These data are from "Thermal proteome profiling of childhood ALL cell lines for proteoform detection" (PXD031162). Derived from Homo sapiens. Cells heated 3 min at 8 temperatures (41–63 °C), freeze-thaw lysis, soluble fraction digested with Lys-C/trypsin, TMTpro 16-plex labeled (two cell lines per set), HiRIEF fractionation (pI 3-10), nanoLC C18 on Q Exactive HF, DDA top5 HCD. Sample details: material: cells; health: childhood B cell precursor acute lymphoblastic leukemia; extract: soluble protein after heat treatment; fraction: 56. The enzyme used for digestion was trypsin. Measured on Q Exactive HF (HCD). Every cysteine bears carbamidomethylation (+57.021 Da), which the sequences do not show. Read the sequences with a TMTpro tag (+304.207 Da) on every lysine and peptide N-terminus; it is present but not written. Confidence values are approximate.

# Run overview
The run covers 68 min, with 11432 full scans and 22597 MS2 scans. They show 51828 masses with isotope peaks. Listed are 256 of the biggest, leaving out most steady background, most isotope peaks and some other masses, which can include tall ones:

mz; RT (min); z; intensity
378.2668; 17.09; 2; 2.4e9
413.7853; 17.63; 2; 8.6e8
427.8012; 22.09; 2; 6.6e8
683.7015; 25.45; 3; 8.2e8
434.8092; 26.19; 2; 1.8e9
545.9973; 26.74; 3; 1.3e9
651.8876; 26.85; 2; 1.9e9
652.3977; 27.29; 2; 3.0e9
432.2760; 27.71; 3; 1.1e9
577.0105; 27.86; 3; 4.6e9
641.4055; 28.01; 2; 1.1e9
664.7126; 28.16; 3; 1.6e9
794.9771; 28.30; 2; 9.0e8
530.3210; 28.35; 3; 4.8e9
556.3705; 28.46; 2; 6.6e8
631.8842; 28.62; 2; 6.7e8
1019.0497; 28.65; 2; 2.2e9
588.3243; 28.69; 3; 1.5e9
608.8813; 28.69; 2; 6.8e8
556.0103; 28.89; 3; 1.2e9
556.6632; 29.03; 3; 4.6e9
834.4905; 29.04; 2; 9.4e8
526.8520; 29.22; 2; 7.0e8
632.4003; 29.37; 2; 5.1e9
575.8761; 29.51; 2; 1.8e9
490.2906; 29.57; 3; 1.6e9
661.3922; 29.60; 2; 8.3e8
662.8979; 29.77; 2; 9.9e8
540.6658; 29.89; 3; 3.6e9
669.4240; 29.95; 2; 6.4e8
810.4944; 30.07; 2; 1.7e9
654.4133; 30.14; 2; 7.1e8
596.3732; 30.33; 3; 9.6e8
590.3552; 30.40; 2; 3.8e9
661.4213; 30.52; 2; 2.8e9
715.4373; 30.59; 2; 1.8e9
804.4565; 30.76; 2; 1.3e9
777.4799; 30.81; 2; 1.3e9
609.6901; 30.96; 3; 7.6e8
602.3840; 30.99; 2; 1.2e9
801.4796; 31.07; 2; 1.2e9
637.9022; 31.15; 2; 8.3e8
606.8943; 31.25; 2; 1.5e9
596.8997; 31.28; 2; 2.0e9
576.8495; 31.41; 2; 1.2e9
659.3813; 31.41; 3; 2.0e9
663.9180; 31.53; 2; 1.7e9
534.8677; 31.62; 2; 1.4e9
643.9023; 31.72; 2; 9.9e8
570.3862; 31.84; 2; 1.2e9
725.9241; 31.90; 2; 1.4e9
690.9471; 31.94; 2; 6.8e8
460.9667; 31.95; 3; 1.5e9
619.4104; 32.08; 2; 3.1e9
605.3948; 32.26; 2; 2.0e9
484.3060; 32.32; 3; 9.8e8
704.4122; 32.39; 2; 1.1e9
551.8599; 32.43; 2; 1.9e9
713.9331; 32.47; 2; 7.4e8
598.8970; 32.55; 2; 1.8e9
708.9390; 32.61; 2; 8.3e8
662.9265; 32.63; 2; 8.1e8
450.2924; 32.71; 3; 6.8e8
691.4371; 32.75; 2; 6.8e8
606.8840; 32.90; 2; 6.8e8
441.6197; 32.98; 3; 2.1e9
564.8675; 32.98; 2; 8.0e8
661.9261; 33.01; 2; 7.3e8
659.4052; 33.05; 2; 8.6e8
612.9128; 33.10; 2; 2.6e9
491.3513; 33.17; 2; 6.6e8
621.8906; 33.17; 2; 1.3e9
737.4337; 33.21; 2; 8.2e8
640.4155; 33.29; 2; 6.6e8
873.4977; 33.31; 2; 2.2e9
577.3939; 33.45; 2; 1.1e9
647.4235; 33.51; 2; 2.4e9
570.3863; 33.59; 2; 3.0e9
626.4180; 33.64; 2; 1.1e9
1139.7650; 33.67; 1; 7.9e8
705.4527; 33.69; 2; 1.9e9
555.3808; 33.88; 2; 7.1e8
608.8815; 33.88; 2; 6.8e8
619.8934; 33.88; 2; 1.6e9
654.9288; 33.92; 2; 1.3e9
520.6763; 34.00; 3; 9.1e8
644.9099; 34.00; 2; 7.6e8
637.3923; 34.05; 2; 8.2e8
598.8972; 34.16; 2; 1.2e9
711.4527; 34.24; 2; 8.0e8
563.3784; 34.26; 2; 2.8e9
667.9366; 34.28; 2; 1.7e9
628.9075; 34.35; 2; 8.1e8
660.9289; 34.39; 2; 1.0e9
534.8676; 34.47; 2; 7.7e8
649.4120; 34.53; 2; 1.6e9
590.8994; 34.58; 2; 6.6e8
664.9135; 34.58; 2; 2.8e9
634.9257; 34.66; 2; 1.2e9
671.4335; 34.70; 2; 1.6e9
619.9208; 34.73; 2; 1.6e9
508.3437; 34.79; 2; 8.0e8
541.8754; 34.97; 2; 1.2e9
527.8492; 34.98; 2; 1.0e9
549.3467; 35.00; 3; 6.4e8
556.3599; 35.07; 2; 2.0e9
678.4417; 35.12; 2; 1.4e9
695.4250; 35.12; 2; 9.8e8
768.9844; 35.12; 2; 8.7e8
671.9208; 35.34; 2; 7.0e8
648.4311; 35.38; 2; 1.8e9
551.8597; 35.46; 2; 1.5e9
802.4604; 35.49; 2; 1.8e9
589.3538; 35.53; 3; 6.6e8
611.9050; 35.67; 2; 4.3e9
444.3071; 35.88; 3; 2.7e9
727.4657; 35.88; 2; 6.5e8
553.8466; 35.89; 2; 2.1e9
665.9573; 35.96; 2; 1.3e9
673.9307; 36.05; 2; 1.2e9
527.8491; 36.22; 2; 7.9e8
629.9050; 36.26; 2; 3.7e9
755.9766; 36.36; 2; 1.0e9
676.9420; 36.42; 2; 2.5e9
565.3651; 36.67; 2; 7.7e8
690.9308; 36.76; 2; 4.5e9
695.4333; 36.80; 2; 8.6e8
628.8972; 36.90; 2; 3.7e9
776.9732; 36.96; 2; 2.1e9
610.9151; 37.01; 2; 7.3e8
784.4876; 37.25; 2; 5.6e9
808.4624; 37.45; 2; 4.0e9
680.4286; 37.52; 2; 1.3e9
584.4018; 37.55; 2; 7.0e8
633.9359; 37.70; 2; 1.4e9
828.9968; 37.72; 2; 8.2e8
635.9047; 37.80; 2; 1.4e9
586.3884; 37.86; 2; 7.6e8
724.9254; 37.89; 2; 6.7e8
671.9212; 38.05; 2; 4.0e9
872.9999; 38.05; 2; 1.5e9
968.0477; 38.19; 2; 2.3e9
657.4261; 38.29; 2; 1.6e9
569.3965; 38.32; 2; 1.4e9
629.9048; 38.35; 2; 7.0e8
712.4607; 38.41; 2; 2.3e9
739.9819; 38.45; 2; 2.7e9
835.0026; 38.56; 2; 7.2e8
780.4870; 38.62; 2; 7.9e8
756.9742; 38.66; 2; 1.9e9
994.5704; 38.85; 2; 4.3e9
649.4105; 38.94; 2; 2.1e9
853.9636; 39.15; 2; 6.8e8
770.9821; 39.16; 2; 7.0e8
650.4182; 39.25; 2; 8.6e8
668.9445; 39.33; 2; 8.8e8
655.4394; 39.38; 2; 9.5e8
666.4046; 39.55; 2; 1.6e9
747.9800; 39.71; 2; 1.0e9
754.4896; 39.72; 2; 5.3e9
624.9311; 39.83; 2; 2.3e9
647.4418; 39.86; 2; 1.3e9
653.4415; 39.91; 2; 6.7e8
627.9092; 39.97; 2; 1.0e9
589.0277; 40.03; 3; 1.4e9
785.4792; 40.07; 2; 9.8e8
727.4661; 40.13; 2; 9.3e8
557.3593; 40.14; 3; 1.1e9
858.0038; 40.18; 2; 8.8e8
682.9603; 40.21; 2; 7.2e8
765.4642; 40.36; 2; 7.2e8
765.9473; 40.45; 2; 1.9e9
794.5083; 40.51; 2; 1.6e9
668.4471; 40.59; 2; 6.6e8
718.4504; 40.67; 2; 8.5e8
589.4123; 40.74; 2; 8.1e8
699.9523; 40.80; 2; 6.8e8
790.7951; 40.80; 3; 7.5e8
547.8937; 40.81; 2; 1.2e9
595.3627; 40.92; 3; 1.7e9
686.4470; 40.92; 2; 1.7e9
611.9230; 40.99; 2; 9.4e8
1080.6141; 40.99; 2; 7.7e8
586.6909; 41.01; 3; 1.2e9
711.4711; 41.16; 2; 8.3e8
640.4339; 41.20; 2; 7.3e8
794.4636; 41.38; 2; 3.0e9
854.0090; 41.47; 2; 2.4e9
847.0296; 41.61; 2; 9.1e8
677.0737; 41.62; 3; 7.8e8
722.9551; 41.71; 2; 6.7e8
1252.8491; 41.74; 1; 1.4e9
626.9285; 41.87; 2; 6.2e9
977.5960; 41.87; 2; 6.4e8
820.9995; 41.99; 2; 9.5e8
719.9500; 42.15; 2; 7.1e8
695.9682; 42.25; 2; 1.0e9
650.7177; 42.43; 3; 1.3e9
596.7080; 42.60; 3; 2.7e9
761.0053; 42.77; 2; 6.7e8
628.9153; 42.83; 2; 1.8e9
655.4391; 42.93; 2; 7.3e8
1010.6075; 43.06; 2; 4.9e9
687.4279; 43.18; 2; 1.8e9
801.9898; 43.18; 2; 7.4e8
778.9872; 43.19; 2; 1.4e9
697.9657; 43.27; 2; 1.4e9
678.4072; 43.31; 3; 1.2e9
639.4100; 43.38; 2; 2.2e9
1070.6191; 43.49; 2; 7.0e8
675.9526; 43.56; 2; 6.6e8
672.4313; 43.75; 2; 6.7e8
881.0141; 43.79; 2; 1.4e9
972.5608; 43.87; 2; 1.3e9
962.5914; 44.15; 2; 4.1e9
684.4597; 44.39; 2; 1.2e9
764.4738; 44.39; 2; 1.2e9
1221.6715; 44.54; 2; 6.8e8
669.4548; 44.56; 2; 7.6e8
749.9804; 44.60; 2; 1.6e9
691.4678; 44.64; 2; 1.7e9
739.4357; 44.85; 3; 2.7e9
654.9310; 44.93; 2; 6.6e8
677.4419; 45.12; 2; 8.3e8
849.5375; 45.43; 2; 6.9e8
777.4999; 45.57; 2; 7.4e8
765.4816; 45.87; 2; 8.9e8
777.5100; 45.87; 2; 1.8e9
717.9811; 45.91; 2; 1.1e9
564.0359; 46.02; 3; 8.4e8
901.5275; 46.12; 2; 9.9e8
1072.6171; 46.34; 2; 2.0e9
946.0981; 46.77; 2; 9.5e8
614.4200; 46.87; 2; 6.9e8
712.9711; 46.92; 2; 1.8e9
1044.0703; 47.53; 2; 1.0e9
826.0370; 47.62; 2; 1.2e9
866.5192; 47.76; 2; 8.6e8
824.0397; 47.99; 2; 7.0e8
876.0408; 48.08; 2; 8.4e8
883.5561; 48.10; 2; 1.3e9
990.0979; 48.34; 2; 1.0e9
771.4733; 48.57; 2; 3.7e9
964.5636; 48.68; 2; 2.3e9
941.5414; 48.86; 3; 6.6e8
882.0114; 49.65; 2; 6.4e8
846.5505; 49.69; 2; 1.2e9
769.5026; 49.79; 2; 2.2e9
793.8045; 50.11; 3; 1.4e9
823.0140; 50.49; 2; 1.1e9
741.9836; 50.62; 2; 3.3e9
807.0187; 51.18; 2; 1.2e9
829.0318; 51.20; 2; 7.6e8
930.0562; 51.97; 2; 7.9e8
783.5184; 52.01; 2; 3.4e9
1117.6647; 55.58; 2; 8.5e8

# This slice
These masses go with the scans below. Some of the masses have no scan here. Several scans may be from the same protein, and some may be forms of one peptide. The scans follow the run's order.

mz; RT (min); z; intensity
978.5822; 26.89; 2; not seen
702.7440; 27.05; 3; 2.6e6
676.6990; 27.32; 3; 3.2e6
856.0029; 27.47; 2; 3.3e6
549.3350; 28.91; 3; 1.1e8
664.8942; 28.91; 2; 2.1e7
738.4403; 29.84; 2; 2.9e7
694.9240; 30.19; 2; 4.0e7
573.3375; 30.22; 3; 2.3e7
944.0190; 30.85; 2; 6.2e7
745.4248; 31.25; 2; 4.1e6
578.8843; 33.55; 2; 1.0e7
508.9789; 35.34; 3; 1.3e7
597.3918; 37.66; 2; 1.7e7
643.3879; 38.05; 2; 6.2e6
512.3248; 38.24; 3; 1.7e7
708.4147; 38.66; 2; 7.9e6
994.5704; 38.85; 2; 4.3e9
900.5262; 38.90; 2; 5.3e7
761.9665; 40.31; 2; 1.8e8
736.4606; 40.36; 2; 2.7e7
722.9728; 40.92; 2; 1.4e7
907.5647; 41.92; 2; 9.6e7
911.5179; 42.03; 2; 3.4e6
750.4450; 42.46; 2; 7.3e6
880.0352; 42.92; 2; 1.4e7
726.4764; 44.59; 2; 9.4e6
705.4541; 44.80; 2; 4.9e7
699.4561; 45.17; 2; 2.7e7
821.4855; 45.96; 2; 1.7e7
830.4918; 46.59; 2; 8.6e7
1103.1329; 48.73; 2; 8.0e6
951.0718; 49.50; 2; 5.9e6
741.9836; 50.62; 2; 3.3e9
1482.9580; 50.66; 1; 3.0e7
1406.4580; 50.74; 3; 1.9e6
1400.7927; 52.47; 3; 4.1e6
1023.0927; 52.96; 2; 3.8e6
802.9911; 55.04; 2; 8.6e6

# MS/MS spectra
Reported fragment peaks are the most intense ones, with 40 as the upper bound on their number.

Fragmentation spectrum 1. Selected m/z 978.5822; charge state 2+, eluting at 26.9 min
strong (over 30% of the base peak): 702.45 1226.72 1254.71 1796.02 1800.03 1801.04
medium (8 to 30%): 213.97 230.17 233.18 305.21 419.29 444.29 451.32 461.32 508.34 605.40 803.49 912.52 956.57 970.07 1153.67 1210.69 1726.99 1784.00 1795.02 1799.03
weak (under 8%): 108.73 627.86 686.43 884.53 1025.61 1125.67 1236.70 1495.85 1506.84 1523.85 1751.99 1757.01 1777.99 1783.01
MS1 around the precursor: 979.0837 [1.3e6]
ID: RPAGPELQTPPGK
Confidence: almost certain, 99%
Assignments: intact tag = 305.21; y1 = 451.32; b1 = 461.32; y2 = 508.34; y3 = 605.40; b9^2 = 627.86; b4 = 686.43; y4 = 702.45; y5 = 803.49; a6 = 884.53; b6 = 912.52; p-NH3^2 = 970.07; b7 = 1025.61; a8 = 1125.67; b8 = 1153.67; a9 = 1226.72; b9-H2O = 1236.70; b9 = 1254.71; y12 = 1495.85

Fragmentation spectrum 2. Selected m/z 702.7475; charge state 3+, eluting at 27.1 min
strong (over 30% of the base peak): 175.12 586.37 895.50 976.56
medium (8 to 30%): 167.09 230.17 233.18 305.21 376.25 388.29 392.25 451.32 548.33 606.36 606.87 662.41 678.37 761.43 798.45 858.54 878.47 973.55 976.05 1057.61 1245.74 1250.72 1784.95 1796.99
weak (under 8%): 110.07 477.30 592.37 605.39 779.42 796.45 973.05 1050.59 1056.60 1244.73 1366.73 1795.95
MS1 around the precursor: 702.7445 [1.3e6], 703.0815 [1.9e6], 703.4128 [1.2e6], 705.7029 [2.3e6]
ID: SASQTKPPDGALAVR
Confidence: almost certain, 99%
Assignments: y1 = 175.12; intact tag = 305.21; b1 = 392.25; y6 = 586.37; b6^2 = 606.36; b6^2+i = 606.87; int(QTK) = 662.41; b4 = 678.37; b5 = 779.42; y8 = 798.45; y9-NH3 = 878.47; y9 = 895.50

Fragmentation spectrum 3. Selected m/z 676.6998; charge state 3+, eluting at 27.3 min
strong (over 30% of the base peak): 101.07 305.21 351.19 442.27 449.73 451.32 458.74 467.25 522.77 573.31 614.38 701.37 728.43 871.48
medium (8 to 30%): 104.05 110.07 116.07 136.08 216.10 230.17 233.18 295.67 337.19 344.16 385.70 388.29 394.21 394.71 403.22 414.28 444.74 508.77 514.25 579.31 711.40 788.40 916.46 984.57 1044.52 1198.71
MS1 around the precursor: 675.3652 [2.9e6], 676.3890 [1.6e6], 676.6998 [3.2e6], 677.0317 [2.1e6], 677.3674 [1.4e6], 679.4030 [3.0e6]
ID: HMQSQQLE(me)NYK
Confidence: highly likely, 90%
Assignments: imm(Q) = 101.07; imm(M) = 104.05; imm(H) = 110.07; imm(Y) = 136.08; int(QS) = 216.10; intact tag = 305.21; int(QSQ) = 344.16; b3^2 = 351.19; b4-H2O^2 = 385.70; b4^2 = 394.71; a1 = 414.28; b1 = 442.27; b5-H2O^2 = 449.73; y1 = 451.32; b5^2 = 458.74; b6-NH3^2 = 514.25; b6^2 = 522.77; b2 = 573.31; b7^2 = 579.31; y2 = 614.38; b3 = 701.37; y3-NH3 = 711.40; y3 = 728.43; b4 = 788.40; y4 = 871.48; b5 = 916.46; y5 = 984.57; b6 = 1044.52

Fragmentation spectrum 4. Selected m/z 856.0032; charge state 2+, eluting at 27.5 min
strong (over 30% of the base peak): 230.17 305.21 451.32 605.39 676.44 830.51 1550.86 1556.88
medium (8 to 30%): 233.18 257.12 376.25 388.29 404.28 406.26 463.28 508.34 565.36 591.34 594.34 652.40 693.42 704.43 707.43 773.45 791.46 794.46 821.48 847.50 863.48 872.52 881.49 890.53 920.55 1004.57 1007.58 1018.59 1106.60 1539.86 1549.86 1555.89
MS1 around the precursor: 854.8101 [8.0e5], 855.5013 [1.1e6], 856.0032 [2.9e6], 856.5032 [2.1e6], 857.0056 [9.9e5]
ID: ASQLSVQQNK
Confidence: almost certain, 99%
Assignments: intact tag = 305.21; b1 = 376.25; y1 = 451.32; b2 = 463.28; y2 = 565.36; b3 = 591.34; a4 = 676.44; y3 = 693.42; b4 = 704.43; b5-H2O = 773.45; b5 = 791.46; y4 = 821.48; p-NH3^2 = 847.50; b6-H2O = 872.52; b6 = 890.53; y5 = 920.55; y6 = 1007.58; b7 = 1018.59

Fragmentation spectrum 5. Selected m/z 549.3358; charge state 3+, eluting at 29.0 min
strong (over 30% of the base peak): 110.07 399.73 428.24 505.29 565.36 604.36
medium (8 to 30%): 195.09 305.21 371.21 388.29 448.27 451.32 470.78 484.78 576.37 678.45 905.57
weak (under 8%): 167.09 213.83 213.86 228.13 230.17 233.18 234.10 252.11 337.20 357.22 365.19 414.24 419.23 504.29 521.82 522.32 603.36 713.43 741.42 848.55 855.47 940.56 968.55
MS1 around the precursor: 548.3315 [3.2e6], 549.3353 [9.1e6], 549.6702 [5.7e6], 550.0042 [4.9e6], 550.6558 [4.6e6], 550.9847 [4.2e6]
ID: E(me)GVHGGLINK
Confidence: highly likely, 90%
Assignments: imm(H) = 110.07; int(HG-CO) = 167.09; int(HG) = 195.09; int(IN) = 228.13; int(HGG) = 252.11; intact tag = 305.21; int(HGGL) = 365.19; b4^2 = 371.21; b5^2 = 399.73; b6-H2O^2 = 419.23; b6^2 = 428.24; b1 = 448.27; y1 = 451.32; b7^2 = 484.78; b2 = 505.29; y7^2 = 521.82; y7^2+i = 522.32; y2 = 565.36; a3 = 576.37; b3 = 604.36; y3 = 678.45; a4 = 713.43; b4 = 741.42; y5 = 848.55; b6 = 855.47; y6 = 905.57; a7 = 940.56; b7 = 968.55

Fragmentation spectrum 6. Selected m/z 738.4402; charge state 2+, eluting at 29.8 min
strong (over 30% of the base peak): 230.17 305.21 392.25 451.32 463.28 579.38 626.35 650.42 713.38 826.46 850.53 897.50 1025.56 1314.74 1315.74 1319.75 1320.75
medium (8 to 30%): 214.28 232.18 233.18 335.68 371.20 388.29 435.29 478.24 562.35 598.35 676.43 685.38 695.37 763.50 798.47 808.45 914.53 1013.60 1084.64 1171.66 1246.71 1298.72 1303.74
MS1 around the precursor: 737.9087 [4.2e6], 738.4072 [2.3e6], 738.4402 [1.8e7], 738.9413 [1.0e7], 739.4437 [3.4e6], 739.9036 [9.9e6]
ID: SAYSIAQK
Confidence: almost certain, 99%
Assignments: intact tag = 305.21; b1 = 392.25; a2 = 435.29; y1 = 451.32; b2 = 463.28; y2-NH3 = 562.35; y2 = 579.38; a3 = 598.35; b3 = 626.35; y3 = 650.42; a4 = 685.38; b4-H2O = 695.37; b4 = 713.38; y4 = 763.50; a5 = 798.47; b5-H2O = 808.45; b5 = 826.46; y5 = 850.53; b6 = 897.50; y6 = 1013.60; b7 = 1025.56; y7 = 1084.64

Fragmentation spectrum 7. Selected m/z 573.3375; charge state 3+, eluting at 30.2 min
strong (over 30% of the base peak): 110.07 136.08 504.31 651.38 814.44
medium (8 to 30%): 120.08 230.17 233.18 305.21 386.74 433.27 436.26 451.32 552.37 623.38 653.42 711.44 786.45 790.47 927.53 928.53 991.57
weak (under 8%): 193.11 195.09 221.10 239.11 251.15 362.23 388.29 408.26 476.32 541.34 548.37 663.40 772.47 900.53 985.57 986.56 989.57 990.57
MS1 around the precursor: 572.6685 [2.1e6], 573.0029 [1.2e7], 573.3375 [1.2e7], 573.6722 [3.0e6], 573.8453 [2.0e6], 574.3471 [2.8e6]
ID: QAFYLHTTK via the M+1 peak
Confidence: almost certain, 99%
Assignments: imm(H) = 110.07; imm(F) = 120.08; imm(Y) = 136.08; int(HT-H2O) = 221.10; int(HT) = 239.11; int(LH) = 251.15; intact tag = 305.21; y4-H2O^2 = 386.74; b1 = 433.27; y1 = 451.32; a2 = 476.32; b2 = 504.31; y2 = 552.37; a3 = 623.38; b3 = 651.38; y3 = 653.42; y4-H2O = 772.47; a4 = 786.45; y4 = 790.47; b4 = 814.44; b5 = 927.53; b5+i = 928.53

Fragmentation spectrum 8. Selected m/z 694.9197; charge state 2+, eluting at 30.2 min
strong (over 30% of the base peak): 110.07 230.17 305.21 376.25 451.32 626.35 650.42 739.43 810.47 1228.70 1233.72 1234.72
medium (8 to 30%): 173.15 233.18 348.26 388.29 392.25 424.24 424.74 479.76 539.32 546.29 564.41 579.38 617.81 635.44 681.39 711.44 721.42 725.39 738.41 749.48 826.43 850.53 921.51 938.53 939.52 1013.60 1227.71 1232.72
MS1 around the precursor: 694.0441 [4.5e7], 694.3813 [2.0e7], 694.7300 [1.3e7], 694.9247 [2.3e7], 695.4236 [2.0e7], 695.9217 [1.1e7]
Against scan 6, the neutral mass is about 87.04 Da lighter. Shared peaks include that scan's y1, y2, y3, y5 and y6. Moved by the same mass: scan 6's b2 to 376.25 (b1 here), b3 to 539.32 (b2 here), b4 to 626.35 (b3 here), b5 to 739.43 (b4 here), b6 to 810.47 (b5 here).
ID: AYSIAQK
Confidence: highly likely, 90%
Assignments: intact tag = 305.21; a1 = 348.26; b1 = 376.25; y1 = 451.32; b2 = 539.32; y2 = 579.38; b3 = 626.35; y3 = 650.42; a4 = 711.44; b4-H2O = 721.42; b4 = 739.43; b5 = 810.47; y5 = 850.53; b6-NH3 = 921.51; b6 = 938.53; y6 = 1013.60

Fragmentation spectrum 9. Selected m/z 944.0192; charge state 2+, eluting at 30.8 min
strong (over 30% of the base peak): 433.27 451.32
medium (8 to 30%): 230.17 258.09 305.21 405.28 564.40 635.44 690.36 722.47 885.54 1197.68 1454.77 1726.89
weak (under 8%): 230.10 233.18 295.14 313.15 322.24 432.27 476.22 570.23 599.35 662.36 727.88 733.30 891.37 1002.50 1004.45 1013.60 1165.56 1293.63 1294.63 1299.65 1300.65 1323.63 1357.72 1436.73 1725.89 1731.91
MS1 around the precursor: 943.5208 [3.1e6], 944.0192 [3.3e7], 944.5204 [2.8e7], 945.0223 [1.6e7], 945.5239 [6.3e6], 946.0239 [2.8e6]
ID: QPCPSQYSAIK
Confidence: almost certain, 99%
Assignments: int(PC-CO) = 230.10; int(PC) = 258.09; int(PSQ-H2O) = 295.14; intact tag = 305.21; int(PSQ) = 313.15; a1 = 405.28; b1 = 433.27; y1 = 451.32; int(PSQY) = 476.22; y2 = 564.40; int(PCPSQ) = 570.23; y8^2 = 599.35; y3 = 635.44; a3 = 662.36; b3 = 690.36; y4 = 722.47; y10^2 = 727.88; int(PCPSQY) = 733.30; y5 = 885.54; b6 = 1002.50; y6 = 1013.60; b7 = 1165.56; y8 = 1197.68; b9 = 1323.63; y9 = 1357.72; y10 = 1454.77

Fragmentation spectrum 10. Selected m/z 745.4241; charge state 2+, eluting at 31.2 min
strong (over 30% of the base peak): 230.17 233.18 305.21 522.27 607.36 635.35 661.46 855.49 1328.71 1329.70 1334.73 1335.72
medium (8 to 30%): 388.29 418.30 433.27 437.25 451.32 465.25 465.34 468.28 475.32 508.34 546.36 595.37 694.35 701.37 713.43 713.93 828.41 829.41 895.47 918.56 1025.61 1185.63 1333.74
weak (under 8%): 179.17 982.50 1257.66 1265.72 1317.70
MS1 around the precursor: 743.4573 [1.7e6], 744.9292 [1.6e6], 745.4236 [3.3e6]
ID: CGLPYSGK
Confidence: almost certain, 99%
Assignments: intact tag = 305.21; a1 = 437.25; y1 = 451.32; b1 = 465.25; y2 = 508.34; b2 = 522.27; y3 = 595.37; a3 = 607.36; b3 = 635.35; y5 = 855.49; b5 = 895.47; b6 = 982.50

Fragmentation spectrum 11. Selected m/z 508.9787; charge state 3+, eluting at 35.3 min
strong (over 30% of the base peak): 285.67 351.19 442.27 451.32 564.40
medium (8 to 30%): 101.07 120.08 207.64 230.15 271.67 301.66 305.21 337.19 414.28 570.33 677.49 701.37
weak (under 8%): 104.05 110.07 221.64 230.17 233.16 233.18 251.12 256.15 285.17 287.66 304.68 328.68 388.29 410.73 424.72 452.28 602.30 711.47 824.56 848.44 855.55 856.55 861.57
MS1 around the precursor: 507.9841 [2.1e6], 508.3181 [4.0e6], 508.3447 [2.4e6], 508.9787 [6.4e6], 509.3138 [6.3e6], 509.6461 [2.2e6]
ID: HQMFLLK
Confidence: almost certain, 99%
Assignments: imm(Q) = 101.07; imm(M) = 104.05; imm(H) = 110.07; imm(F) = 120.08; b1^2 = 221.64; b2^2 = 285.67; intact tag = 305.21; b3^2 = 351.19; a1 = 414.28; b4^2 = 424.72; b1 = 442.27; y1 = 451.32; y2 = 564.40; b2 = 570.33; y3 = 677.49; b3 = 701.37; y4 = 824.56; b4 = 848.44

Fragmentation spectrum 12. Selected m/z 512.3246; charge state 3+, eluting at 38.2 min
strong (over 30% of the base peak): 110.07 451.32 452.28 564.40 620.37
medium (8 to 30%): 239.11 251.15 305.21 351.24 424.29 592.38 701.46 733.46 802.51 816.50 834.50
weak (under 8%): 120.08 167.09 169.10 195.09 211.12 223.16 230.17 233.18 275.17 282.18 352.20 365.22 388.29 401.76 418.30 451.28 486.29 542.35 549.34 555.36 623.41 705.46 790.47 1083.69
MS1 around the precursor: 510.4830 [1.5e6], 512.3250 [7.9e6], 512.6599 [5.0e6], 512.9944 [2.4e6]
ID: FPAITHLK
Confidence: almost certain, 99%
Assignments: imm(H) = 110.07; imm(F) = 120.08; int(PA) = 169.10; int(TH-CO) = 211.12; int(HL-CO) = 223.16; int(TH) = 239.11; int(HL) = 251.15; int(PAI) = 282.18; intact tag = 305.21; y3^2 = 351.24; int(ITH) = 352.20; y4^2 = 401.76; a1 = 424.29; y1 = 451.32; b1 = 452.28; b6^2 = 486.29; y7^2 = 542.35; b2 = 549.34; y2 = 564.40; a3 = 592.38; b3 = 620.37; y3 = 701.46; a4 = 705.46; b4 = 733.46; y4 = 802.51; b5-H2O = 816.50; b5 = 834.50; y7 = 1083.69

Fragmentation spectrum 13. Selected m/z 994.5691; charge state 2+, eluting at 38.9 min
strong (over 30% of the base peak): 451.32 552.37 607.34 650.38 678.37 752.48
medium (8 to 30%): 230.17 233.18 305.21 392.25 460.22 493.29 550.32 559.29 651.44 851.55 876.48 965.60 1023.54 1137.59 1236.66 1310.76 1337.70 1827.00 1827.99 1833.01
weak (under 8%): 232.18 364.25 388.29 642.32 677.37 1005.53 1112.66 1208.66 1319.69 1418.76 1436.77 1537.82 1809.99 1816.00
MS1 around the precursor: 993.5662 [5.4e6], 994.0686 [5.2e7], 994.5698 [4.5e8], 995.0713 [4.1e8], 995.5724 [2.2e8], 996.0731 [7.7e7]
ID: STGGAPTFNVTVTK
Confidence: almost certain, 99%
Assignments: intact tag = 305.21; a1 = 364.25; b1 = 392.25; y1 = 451.32; int(PTFN) = 460.22; b2 = 493.29; b3 = 550.32; y2 = 552.37; int(PTFNV) = 559.29; b4 = 607.34; a5 = 650.38; y3 = 651.44; b5 = 678.37; y4 = 752.48; y5 = 851.55; b7 = 876.48; y6 = 965.60; b8-H2O = 1005.53; b8 = 1023.54; y7 = 1112.66; b9 = 1137.59; a10 = 1208.66; b10 = 1236.66; y9 = 1310.76; b11-H2O = 1319.69; b11 = 1337.70; b12-H2O = 1418.76; b12 = 1436.77; b13 = 1537.82

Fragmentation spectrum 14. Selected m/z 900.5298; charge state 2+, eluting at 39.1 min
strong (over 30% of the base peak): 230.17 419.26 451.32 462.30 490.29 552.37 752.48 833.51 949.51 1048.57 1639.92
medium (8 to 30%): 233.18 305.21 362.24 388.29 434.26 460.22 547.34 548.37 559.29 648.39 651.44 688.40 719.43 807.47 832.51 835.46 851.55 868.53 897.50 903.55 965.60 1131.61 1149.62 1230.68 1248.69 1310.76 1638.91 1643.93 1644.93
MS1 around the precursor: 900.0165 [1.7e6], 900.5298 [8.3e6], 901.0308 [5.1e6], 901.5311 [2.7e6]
Relative to scan 13, the neutral mass is about 188.08 Da lighter. Recurring here: that scan's y1, y2, y3, y4, y5, y6 and y9. Shifted by that mass: that scan's b3 to 362.24 (b1 here), b4 to 419.26 (b2 here), b5 to 490.29 (b3 here), b7 to 688.40 (b5 here), b8 to 835.46 (b6 here).
ID: GGAPTFNVTVTK
Confidence: almost certain, 99%
Assignments: intact tag = 305.21; b1 = 362.24; b2 = 419.26; y1 = 451.32; int(PTFN) = 460.22; a3 = 462.30; b3 = 490.29; y2 = 552.37; int(PTFNV) = 559.29; y3 = 651.44; b5 = 688.40; y4 = 752.48; a6 = 807.47; b6 = 835.46; y5 = 851.55; b7 = 949.51; y6 = 965.60; b8 = 1048.57; b9-H2O = 1131.61; b9 = 1149.62; b10-H2O = 1230.68; b10 = 1248.69; y9 = 1310.76

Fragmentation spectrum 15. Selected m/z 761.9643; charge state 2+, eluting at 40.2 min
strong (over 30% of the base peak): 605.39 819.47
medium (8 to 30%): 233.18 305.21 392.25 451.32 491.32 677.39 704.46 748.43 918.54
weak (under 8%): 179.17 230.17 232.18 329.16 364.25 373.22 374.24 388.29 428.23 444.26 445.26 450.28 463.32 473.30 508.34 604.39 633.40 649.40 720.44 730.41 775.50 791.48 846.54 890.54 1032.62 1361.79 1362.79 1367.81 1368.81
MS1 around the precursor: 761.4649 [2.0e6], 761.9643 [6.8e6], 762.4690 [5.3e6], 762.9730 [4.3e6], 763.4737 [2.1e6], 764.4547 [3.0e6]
ID: SVWAAVPGK
Confidence: almost certain, 99%
Assignments: intact tag = 305.21; int(WAA) = 329.16; a1 = 364.25; b1 = 392.25; int(VWAA) = 428.23; y1 = 451.32; a2 = 463.32; b2-H2O = 473.30; b2 = 491.32; y2 = 508.34; y3 = 605.39; a3 = 649.40; b3 = 677.39; y4 = 704.46; a4 = 720.44; b4 = 748.43; y5 = 775.50; a5 = 791.48; b5 = 819.47; y6 = 846.54; a6 = 890.54; b6 = 918.54; y7 = 1032.62

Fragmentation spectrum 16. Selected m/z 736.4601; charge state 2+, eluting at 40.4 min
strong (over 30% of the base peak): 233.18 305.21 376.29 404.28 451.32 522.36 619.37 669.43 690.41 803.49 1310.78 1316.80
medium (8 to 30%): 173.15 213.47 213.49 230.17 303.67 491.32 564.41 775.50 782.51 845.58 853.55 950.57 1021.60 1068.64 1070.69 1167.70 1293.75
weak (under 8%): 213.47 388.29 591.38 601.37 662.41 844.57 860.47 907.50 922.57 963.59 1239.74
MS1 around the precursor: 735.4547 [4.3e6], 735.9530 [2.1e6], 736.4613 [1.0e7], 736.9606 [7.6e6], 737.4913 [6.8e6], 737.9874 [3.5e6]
ID: VSQALFAK
Confidence: almost certain, 99%
Assignments: intact tag = 305.21; a1 = 376.29; b1 = 404.28; y1 = 451.32; b2 = 491.32; y2 = 522.36; a3 = 591.38; b3-H2O = 601.37; b3 = 619.37; a4 = 662.41; y3 = 669.43; b4 = 690.41; a5 = 775.50; y4 = 782.51; b5 = 803.49; y5 = 853.55; a6 = 922.57; b6 = 950.57; b7 = 1021.60; y7 = 1068.64

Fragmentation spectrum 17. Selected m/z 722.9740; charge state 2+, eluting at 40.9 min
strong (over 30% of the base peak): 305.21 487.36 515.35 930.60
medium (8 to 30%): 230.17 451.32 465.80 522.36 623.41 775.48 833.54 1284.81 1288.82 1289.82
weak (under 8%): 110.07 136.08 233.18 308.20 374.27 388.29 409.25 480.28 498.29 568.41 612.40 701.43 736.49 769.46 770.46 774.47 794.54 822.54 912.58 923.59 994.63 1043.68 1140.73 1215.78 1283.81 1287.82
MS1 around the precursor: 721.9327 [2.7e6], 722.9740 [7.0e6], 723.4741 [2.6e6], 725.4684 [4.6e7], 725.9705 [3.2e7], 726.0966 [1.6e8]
ID: PLPPLTAK
Confidence: almost certain, 99%
Assignments: intact tag = 305.21; int(LPP) = 308.20; a1 = 374.27; int(PPLT) = 409.25; y1 = 451.32; y6^2 = 465.80; int(PPLTA) = 480.28; a2 = 487.36; b2 = 515.35; y2 = 522.36; b3 = 612.40; y3 = 623.41; y4 = 736.49; a5 = 794.54; b5 = 822.54; y5 = 833.54; y6-H2O = 912.58; b6 = 923.59; y6 = 930.60; b7 = 994.63; y7 = 1043.68

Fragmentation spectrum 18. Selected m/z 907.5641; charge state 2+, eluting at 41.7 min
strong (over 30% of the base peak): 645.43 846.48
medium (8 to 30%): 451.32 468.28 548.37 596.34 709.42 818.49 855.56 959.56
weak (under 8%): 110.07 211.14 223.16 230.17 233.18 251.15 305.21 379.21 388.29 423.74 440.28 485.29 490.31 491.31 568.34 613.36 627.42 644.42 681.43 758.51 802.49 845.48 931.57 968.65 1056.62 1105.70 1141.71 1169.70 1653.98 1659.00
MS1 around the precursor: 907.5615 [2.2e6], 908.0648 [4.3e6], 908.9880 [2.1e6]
ID: YQIHIPLPPK
Confidence: almost certain, 99%
Assignments: imm(H) = 110.07; int(IP) = 211.14; int(IH-CO) = 223.16; int(IH) = 251.15; intact tag = 305.21; int(QIH) = 379.21; a1 = 440.28; y1 = 451.32; b1 = 468.28; y2 = 548.37; a2 = 568.34; b2 = 596.34; y3-H2O = 627.42; y3 = 645.43; a3 = 681.43; b3 = 709.42; y4 = 758.51; a4 = 818.49; b4 = 846.48; y5 = 855.56; a5 = 931.57; b5 = 959.56; y6 = 968.65; b6 = 1056.62; y7 = 1105.70; a7 = 1141.71; b7 = 1169.70

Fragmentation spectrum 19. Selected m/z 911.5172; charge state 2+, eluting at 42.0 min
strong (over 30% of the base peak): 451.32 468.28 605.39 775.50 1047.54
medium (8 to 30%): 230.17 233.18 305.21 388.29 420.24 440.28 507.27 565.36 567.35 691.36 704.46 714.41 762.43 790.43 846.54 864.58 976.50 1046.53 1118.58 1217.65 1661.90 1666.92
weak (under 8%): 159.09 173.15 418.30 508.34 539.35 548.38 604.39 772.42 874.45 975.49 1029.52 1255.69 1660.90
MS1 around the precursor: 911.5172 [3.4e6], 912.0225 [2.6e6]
Relative to scan 15, this peptide measures about 299.11 Da heavier. Shared peaks include that scan's y1, y2, y3, y4, y5 and y6. Moved by the same mass: that scan's b1 to 691.36 (b4 here), b2 to 790.43 (b5 here), b3 to 976.50 (b6 here), b4 to 1047.54 (b7 here), b5 to 1118.58 (b8 here).
ID: DSPSVWAAVPGK
Confidence: highly likely, 90%
Assignments: imm(W) = 159.09; intact tag = 305.21; b1 = 420.24; y1 = 451.32; b2 = 507.27; y2 = 508.34; y3 = 605.39; b4 = 691.36; y4 = 704.46; a5 = 762.43; b5-H2O = 772.42; y5 = 775.50; b5 = 790.43; y6 = 846.54; b6 = 976.50; b7 = 1047.54; b8 = 1118.58; b9 = 1217.65

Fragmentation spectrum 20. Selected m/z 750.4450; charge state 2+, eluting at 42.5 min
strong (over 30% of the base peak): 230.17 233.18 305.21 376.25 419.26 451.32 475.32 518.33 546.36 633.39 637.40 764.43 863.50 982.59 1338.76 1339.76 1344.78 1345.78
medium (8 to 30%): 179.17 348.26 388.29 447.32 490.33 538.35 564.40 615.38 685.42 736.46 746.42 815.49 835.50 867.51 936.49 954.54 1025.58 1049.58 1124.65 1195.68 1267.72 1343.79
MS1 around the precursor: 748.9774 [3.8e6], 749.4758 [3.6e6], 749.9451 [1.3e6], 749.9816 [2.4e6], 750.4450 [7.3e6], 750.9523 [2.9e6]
ID: AVASMVWK
Confidence: highly likely, 90%
Assignments: intact tag = 305.21; a1 = 348.26; b1 = 376.25; a2 = 447.32; y1 = 451.32; b2 = 475.32; b3 = 546.36; b4-H2O = 615.38; b4 = 633.39; y2 = 637.40; b5-H2O = 746.42; b5 = 764.43; b6 = 863.50; y4 = 867.51; y5 = 954.54; y6 = 1025.58; b7 = 1049.58; y7 = 1124.65

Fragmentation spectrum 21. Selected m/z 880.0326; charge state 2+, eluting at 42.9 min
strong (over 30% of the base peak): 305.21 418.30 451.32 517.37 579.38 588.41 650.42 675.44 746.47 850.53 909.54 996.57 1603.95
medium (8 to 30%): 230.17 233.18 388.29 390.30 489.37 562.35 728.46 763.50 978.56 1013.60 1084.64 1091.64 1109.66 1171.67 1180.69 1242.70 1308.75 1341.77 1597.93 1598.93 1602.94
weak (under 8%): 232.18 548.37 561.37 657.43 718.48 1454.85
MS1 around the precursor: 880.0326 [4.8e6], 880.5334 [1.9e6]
Relative to scan 6, this peptide measures about 283.18 Da heavier. Shared peaks include that scan's y1, y2, y3, y4, y5, y6 and y7. Moved by the same mass: scan 6's b1 to 675.44 (b4 here), b2 to 746.47 (b5 here), b3 to 909.54 (b6 here), b4 to 996.57 (b7 here), b5 to 1109.66 (b8 here).
ID: LVASAYSIAQK
Confidence: almost certain, 99%
Assignments: intact tag = 305.21; a1 = 390.30; b1 = 418.30; y1 = 451.32; a2 = 489.37; b2 = 517.37; y2-H2O = 561.37; y2-NH3 = 562.35; y2 = 579.38; b3 = 588.41; y3 = 650.42; b4-H2O = 657.43; b4 = 675.44; a5 = 718.48; b5-H2O = 728.46; b5 = 746.47; y4 = 763.50; y5 = 850.53; b6 = 909.54; b7-H2O = 978.56; b7 = 996.57; y6 = 1013.60; y7 = 1084.64; b8-H2O = 1091.64; b8 = 1109.66; y8 = 1171.67; b9 = 1180.69; y9 = 1242.70; b10 = 1308.75; y10 = 1341.77

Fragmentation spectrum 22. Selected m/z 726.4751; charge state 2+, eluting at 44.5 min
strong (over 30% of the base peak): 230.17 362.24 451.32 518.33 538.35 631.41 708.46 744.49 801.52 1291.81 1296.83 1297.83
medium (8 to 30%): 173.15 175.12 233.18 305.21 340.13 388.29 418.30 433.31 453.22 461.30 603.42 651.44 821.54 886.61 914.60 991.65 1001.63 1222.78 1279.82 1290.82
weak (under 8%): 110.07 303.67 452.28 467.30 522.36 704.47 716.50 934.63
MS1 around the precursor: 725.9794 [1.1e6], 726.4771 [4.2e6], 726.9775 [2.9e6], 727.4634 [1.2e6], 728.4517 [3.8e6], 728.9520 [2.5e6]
ID: GVGLLGISK
Confidence: almost certain, 99%
Assignments: intact tag = 305.21; b1 = 362.24; a2 = 433.31; y1 = 451.32; b2 = 461.30; b3 = 518.33; y2 = 538.35; a4 = 603.42; b4 = 631.41; y3 = 651.44; y4 = 708.46; a5 = 716.50; b5 = 744.49; b6 = 801.52; y5 = 821.54; a7 = 886.61; b7 = 914.60; y6 = 934.63; y7 = 991.65; b8 = 1001.63

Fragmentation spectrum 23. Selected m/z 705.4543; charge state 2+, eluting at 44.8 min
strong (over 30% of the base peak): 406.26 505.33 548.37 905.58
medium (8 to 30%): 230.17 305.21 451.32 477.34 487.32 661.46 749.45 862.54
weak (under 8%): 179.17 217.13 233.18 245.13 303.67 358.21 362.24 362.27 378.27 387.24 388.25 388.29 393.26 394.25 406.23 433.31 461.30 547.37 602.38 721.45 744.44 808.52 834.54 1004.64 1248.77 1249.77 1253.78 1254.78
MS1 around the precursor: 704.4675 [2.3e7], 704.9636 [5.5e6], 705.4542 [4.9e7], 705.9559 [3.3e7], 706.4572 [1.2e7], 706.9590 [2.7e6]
ID: TVPFLPK
Confidence: almost certain, 99%
Assignments: int(PF-CO) = 217.13; int(PF) = 245.13; intact tag = 305.21; int(PFL) = 358.21; a1 = 378.27; b1 = 406.26; y1-H2O = 433.31; y1 = 451.32; a2 = 477.34; b2-H2O = 487.32; b2 = 505.33; y2 = 548.37; b3 = 602.38; y3 = 661.46; a4 = 721.45; b4 = 749.45; y4 = 808.52; a5 = 834.54; b5 = 862.54; y5 = 905.58; y6 = 1004.64

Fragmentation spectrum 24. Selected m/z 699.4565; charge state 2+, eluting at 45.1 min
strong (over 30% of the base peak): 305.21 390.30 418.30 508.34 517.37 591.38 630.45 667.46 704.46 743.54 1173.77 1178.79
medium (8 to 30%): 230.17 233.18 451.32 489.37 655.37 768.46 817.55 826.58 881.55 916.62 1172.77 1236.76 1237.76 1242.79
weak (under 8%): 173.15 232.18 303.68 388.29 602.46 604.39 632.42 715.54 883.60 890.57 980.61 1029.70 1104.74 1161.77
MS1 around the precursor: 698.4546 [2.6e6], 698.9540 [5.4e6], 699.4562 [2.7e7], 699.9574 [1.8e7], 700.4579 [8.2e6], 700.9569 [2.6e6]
ID: LVLLM(ox)GK
Confidence: almost certain, 99%
Assignments: intact tag = 305.21; a1 = 390.30; b1 = 418.30; y1 = 451.32; a2 = 489.37; y2 = 508.34; b2 = 517.37; y3-CH4SO = 591.38; a3 = 602.46; b3 = 630.45; y3 = 655.37; p-CH4SO^2 = 667.46; y4-CH4SO = 704.46; a4 = 715.54; b4 = 743.54; y4 = 768.46; y5-CH4SO = 817.55; b5-CH4SO = 826.58; y5 = 881.55; b6-CH4SO = 883.60; b5 = 890.57; y6-CH4SO = 916.62; y6 = 980.61

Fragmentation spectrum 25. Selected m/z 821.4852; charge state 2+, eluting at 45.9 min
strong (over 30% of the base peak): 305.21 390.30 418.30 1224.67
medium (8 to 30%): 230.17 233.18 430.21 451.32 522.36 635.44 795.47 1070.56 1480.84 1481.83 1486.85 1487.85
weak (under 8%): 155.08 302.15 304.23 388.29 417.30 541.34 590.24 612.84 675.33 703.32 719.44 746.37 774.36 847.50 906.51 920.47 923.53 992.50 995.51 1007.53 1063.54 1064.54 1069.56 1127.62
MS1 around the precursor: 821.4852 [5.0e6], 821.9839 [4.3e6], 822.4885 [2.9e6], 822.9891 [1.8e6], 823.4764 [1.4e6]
ID: IPGFQCLAK
Confidence: almost certain, 99%
Assignments: int(PG) = 155.08; int(PGF) = 302.15; intact tag = 305.21; a1 = 390.30; b1 = 418.30; int(PGFQ) = 430.21; y1 = 451.32; y2 = 522.36; int(PGFQC) = 590.24; y8^2 = 612.84; y3 = 635.44; int(PGFQCL) = 703.32; b4 = 719.44; y4 = 795.47; b5 = 847.50; y5-NH3 = 906.51; y5 = 923.53; b6 = 1007.53; y7 = 1127.62; y8 = 1224.67

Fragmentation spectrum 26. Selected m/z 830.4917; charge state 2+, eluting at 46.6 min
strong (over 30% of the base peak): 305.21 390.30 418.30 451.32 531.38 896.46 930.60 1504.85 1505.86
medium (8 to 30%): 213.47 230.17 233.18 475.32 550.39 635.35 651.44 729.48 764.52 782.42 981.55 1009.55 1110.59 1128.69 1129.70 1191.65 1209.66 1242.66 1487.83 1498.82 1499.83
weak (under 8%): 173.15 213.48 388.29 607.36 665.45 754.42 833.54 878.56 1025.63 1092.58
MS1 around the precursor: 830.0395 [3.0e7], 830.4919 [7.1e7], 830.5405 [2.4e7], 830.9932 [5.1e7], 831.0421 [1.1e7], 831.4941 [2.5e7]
ID: LGCFNLTVK
Confidence: almost certain, 99%
Assignments: intact tag = 305.21; a1 = 390.30; b1 = 418.30; y1 = 451.32; b2 = 475.32; y2 = 550.39; a3 = 607.36; b3 = 635.35; y3 = 651.44; a4 = 754.42; y4 = 764.52; b4 = 782.42; y5 = 878.56; b5 = 896.46; a6 = 981.55; b6 = 1009.55; y6 = 1025.63; b7-H2O = 1092.58; b7 = 1110.59; b8-H2O = 1191.65; b8 = 1209.66
Probably co-isolated: ILPTPPATLK/2 at m/z 830.04, with b2 = 531.38; y3 = 665.45; b4 = 729.48; y5 = 833.54; y6 = 930.60; y8 = 1128.69

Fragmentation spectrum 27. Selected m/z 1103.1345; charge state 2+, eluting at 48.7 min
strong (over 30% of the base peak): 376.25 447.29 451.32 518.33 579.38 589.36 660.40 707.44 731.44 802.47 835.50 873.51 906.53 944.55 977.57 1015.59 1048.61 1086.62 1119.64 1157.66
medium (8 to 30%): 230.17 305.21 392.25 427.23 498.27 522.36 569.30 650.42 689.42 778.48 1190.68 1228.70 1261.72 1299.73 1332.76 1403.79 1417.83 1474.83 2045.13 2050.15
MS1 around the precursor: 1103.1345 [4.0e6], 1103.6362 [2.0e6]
ID: AAAAAAAAAAAAAAAGAGAGAK
Confidence: almost certain, 99%
Assignments: intact tag = 305.21; b1 = 376.25; b2 = 447.29; y1 = 451.32; b3 = 518.33; y2 = 522.36; y3 = 579.38; b4 = 589.36; y4 = 650.42; b5 = 660.40; y5 = 707.44; b6 = 731.44; y6 = 778.48; b7 = 802.47; y7 = 835.50; b8 = 873.51; y8 = 906.53; b9 = 944.55; y9 = 977.57; b10 = 1015.59; y10 = 1048.61; b11 = 1086.62; y11 = 1119.64; b12 = 1157.66; y12 = 1190.68; b13 = 1228.70; y13 = 1261.72; b14 = 1299.73; y14 = 1332.76; y15 = 1403.79; y16 = 1474.83

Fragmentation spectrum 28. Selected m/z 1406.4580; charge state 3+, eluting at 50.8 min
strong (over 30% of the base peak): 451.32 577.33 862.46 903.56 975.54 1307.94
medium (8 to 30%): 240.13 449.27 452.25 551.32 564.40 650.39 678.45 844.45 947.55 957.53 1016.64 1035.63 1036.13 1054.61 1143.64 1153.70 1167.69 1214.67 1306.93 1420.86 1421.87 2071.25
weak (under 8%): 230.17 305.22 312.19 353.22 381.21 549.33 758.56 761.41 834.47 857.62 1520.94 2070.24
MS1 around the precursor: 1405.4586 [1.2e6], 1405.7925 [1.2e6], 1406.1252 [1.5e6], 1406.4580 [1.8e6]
ID: GSQPSTIPAAPLTTNSGLM(ox)PPSVAVVGPLHIPQNIK via the M+3 peak
Confidence: highly likely, 85%
Assignments: int(PAA) = 240.13; intact tag = 305.22; int(TIP) = 312.19; int(IPAA) = 353.22; int(PPSV) = 381.21; b2 = 449.27; y1 = 451.32; int(PPSVA) = 452.25; a3 = 549.33; int(PAAPLT) = 551.32; y2 = 564.40; b3 = 577.33; y3 = 678.45; b5 = 761.41; a6 = 834.47; b6-H2O = 844.45; b6 = 862.46; y5 = 903.56; a7 = 947.55; b7-H2O = 957.53; b7 = 975.54; y6 = 1016.64; y17^2 = 1035.63; y17^2+i = 1036.13; b9 = 1143.64; y7 = 1153.70; b10 = 1214.67; y10 = 1420.86; y10+i = 1421.87; y17 = 2070.24; y17+i = 2071.25

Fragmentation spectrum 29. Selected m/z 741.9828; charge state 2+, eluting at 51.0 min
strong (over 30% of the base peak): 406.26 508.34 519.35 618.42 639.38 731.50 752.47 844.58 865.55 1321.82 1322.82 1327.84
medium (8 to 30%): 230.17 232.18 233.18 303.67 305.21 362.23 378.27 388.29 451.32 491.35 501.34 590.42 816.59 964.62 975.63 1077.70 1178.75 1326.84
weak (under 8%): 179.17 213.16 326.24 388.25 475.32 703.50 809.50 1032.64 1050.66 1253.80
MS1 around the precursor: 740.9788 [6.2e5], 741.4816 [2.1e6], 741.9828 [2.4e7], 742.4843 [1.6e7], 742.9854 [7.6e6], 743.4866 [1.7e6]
Against scan 24, the neutral mass is about 85.05 Da heavier. Shared peaks include scan 24's y1 and y2. Moved by the same mass: that scan's b5 to 975.63 (b6 here).
ID: TLVLLMGK
Confidence: almost certain, 99%
Assignments: int(LV) = 213.16; intact tag = 305.21; int(LVL) = 326.24; a1 = 378.27; b1 = 406.26; y1 = 451.32; a2 = 491.35; b2-H2O = 501.34; y2 = 508.34; b2 = 519.35; a3 = 590.42; b3 = 618.42; y3 = 639.38; a4 = 703.50; b4 = 731.50; y4 = 752.47; a5 = 816.59; b5 = 844.58; y5 = 865.55; y6 = 964.62; b6 = 975.63; b7 = 1032.64; y7 = 1077.70

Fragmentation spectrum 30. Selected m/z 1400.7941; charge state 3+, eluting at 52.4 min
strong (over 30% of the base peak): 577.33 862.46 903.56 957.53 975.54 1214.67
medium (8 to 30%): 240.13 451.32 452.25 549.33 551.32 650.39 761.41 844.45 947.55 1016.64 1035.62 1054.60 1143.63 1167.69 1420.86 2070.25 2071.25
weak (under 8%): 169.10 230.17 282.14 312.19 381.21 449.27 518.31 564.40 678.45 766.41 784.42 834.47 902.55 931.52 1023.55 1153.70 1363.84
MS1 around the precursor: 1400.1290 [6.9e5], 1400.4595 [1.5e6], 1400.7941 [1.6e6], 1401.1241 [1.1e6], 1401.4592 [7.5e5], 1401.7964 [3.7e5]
ID: GSQPSTIPAAPLTTNSGLMPPSVAVVGPLHIPQNIK via the M+2 peak
Confidence: highly likely, 90%
Assignments: int(PA) = 169.10; int(PAA) = 240.13; int(PPS) = 282.14; int(TIP) = 312.19; int(PPSV) = 381.21; b2 = 449.27; y1 = 451.32; int(PPSVA) = 452.25; a3 = 549.33; int(PAAPLT) = 551.32; y2 = 564.40; b3 = 577.33; y3 = 678.45; b5 = 761.41; a6 = 834.47; b6-H2O = 844.45; b6 = 862.46; y5 = 903.56; a7 = 947.55; b7-H2O = 957.53; b7 = 975.54; y6 = 1016.64; y17^2 = 1035.62; b9 = 1143.63; y7 = 1153.70; b10 = 1214.67; y9 = 1363.84; y10 = 1420.86; y17 = 2070.25; y17+i = 2071.25

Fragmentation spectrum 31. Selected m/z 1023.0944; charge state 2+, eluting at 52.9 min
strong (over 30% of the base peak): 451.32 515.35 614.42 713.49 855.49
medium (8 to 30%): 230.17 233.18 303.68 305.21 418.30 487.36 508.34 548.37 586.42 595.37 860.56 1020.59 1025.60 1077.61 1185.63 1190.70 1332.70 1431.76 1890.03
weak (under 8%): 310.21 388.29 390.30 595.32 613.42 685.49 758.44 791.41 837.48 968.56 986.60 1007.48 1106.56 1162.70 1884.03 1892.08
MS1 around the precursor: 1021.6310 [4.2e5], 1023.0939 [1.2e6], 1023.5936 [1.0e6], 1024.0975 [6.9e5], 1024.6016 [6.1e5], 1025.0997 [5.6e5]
Relative to scan 10, the neutral mass is about 555.34 Da heavier. Shared peaks include that scan's y1, y2, y3 and y5. Moved by the same mass: that scan's b1 to 1020.59 (b6 here), b2 to 1077.61 (b7 here), b3 to 1190.70 (b8 here).
ID: PLVVFCGLPYSGK
Confidence: almost certain, 99%
Assignments: intact tag = 305.21; y1 = 451.32; a2 = 487.36; y2 = 508.34; b2 = 515.35; a3 = 586.42; y3 = 595.37; b3 = 614.42; a4 = 685.49; b4 = 713.49; y4 = 758.44; y5-H2O = 837.48; y5 = 855.49; b5 = 860.56; b6 = 1020.59; y7 = 1025.60; b7 = 1077.61; a8 = 1162.70; y8 = 1185.63; b8 = 1190.70; y9 = 1332.70; y10 = 1431.76

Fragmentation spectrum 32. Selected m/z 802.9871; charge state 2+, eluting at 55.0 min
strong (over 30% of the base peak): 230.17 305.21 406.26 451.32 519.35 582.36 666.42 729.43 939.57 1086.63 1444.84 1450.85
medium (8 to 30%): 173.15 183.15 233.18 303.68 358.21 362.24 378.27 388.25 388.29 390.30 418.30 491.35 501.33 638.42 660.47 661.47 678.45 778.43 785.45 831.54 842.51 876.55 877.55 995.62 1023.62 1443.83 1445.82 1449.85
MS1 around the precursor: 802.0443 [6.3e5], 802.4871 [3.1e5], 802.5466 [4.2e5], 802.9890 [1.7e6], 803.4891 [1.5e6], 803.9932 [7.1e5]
ID: TIFPLFMK
Confidence: almost certain, 99%
Assignments: intact tag = 305.21; int(IFP) = 358.21; a1 = 378.27; b1 = 406.26; y1 = 451.32; a2 = 491.35; b2-H2O = 501.33; b2 = 519.35; y2 = 582.36; a3 = 638.42; b3 = 666.42; y3 = 729.43; y4 = 842.51; b5 = 876.55; y5 = 939.57; b6 = 1023.62; y6 = 1086.63

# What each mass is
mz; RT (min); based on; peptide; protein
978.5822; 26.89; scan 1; RPAGPELQTPPGK; LEMD3
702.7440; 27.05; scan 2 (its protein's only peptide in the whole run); SASQTKPPDGALAVR; GRIP1 (rests on one peptide)
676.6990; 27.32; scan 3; HMQSQQLE(me)NYK; DTNBP1
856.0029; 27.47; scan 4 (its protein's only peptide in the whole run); ASQLSVQQNK; ZC3H11A (or a close relative) (rests on one peptide)
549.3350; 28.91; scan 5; E(me)GVHGGLINK; PFN1
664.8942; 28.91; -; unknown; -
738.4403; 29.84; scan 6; SAYSIAQK; BPNT1
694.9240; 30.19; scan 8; AYSIAQK; BPNT1
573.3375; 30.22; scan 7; QAFYLHTTK via the M+1 peak; MTA1
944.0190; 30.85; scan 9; QPCPSQYSAIK; BPNT1
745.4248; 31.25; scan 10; CGLPYSGK; KTI12
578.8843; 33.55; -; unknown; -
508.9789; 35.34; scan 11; HQMFLLK; NUTF2
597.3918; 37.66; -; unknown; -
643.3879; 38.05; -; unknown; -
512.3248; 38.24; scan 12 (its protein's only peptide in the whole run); FPAITHLK; MED16 (rests on one peptide)
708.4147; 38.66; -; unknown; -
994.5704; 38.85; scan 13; STGGAPTFNVTVTK; PFN1
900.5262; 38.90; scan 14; GGAPTFNVTVTK; PFN1
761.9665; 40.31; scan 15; SVWAAVPGK; PFN1
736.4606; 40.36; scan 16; VSQALFAK; SATB1 (or a close relative)
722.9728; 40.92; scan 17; PLPPLTAK; LEMD3
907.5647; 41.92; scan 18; YQIHIPLPPK; PSMC2
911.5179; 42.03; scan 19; DSPSVWAAVPGK; PFN1
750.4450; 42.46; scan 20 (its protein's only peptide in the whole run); AVASMVWK; MIPEP (rests on one peptide)
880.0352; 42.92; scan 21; LVASAYSIAQK; BPNT1
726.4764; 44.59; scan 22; GVGLLGISK; ACOT1 (or a close relative)
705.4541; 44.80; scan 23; TVPFLPK; DTNBP1
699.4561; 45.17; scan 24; LVLLM(ox)GK; PFN1
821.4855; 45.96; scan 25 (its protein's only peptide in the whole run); IPGFQCLAK; RBBP9 (rests on one peptide)
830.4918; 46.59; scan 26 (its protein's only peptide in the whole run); LGCFNLTVK; HDAC2 (rests on one peptide)
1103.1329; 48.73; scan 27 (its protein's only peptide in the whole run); AAAAAAAAAAAAAAAGAGAGAK; SLC12A2 (rests on one peptide)
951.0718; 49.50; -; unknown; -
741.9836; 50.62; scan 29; TLVLLMGK; PFN1
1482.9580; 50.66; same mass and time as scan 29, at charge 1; TLVLLMGK; PFN1
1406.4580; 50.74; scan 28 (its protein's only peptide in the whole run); GSQPSTIPAAPLTTNSGLM(ox)PPSVAVVGPLHIPQNIK via the M+3 peak; NCOA6 (rests on one peptide)
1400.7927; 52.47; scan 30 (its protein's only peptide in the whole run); GSQPSTIPAAPLTTNSGLMPPSVAVVGPLHIPQNIK via the M+2 peak; NCOA6 (rests on one peptide)
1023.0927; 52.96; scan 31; PLVVFCGLPYSGK; KTI12
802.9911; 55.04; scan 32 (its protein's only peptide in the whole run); TIFPLFMK; CTNNBL1 (rests on one peptide)

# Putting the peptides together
- Scans 1 and 17: 2 peptides of Inner nuclear membrane protein Man1 (LEMD3, Q9Y2U8). These scans cover residues 201-213 and 293-300 of its 911 residues.
- Scans 3 and 23: 2 peptides of Dysbindin (DTNBP1, Q96EV8). These scans cover residues 38-44 and 149-159 of its 351 residues.
- Scans 5, 13, 14, 15, 19, 24 and 29: 7 peptides of Profilin-1 (PFN1, P07737). These scans cover residues 27-38, 92-105 and 109-126 of its 140 residues.
- Scans 6, 8, 9 and 21: 4 peptides of 3'(2'),5'-bisphosphate nucleotidase 1 (BPNT1, O95861). These scans cover residues 11-21 and 98-108 of its 308 residues.
- Scans 10 and 31: 2 peptides of Protein KTI12 homolog (KTI12, Q96EK9). These scans cover residues 2-14 of its 354 residues.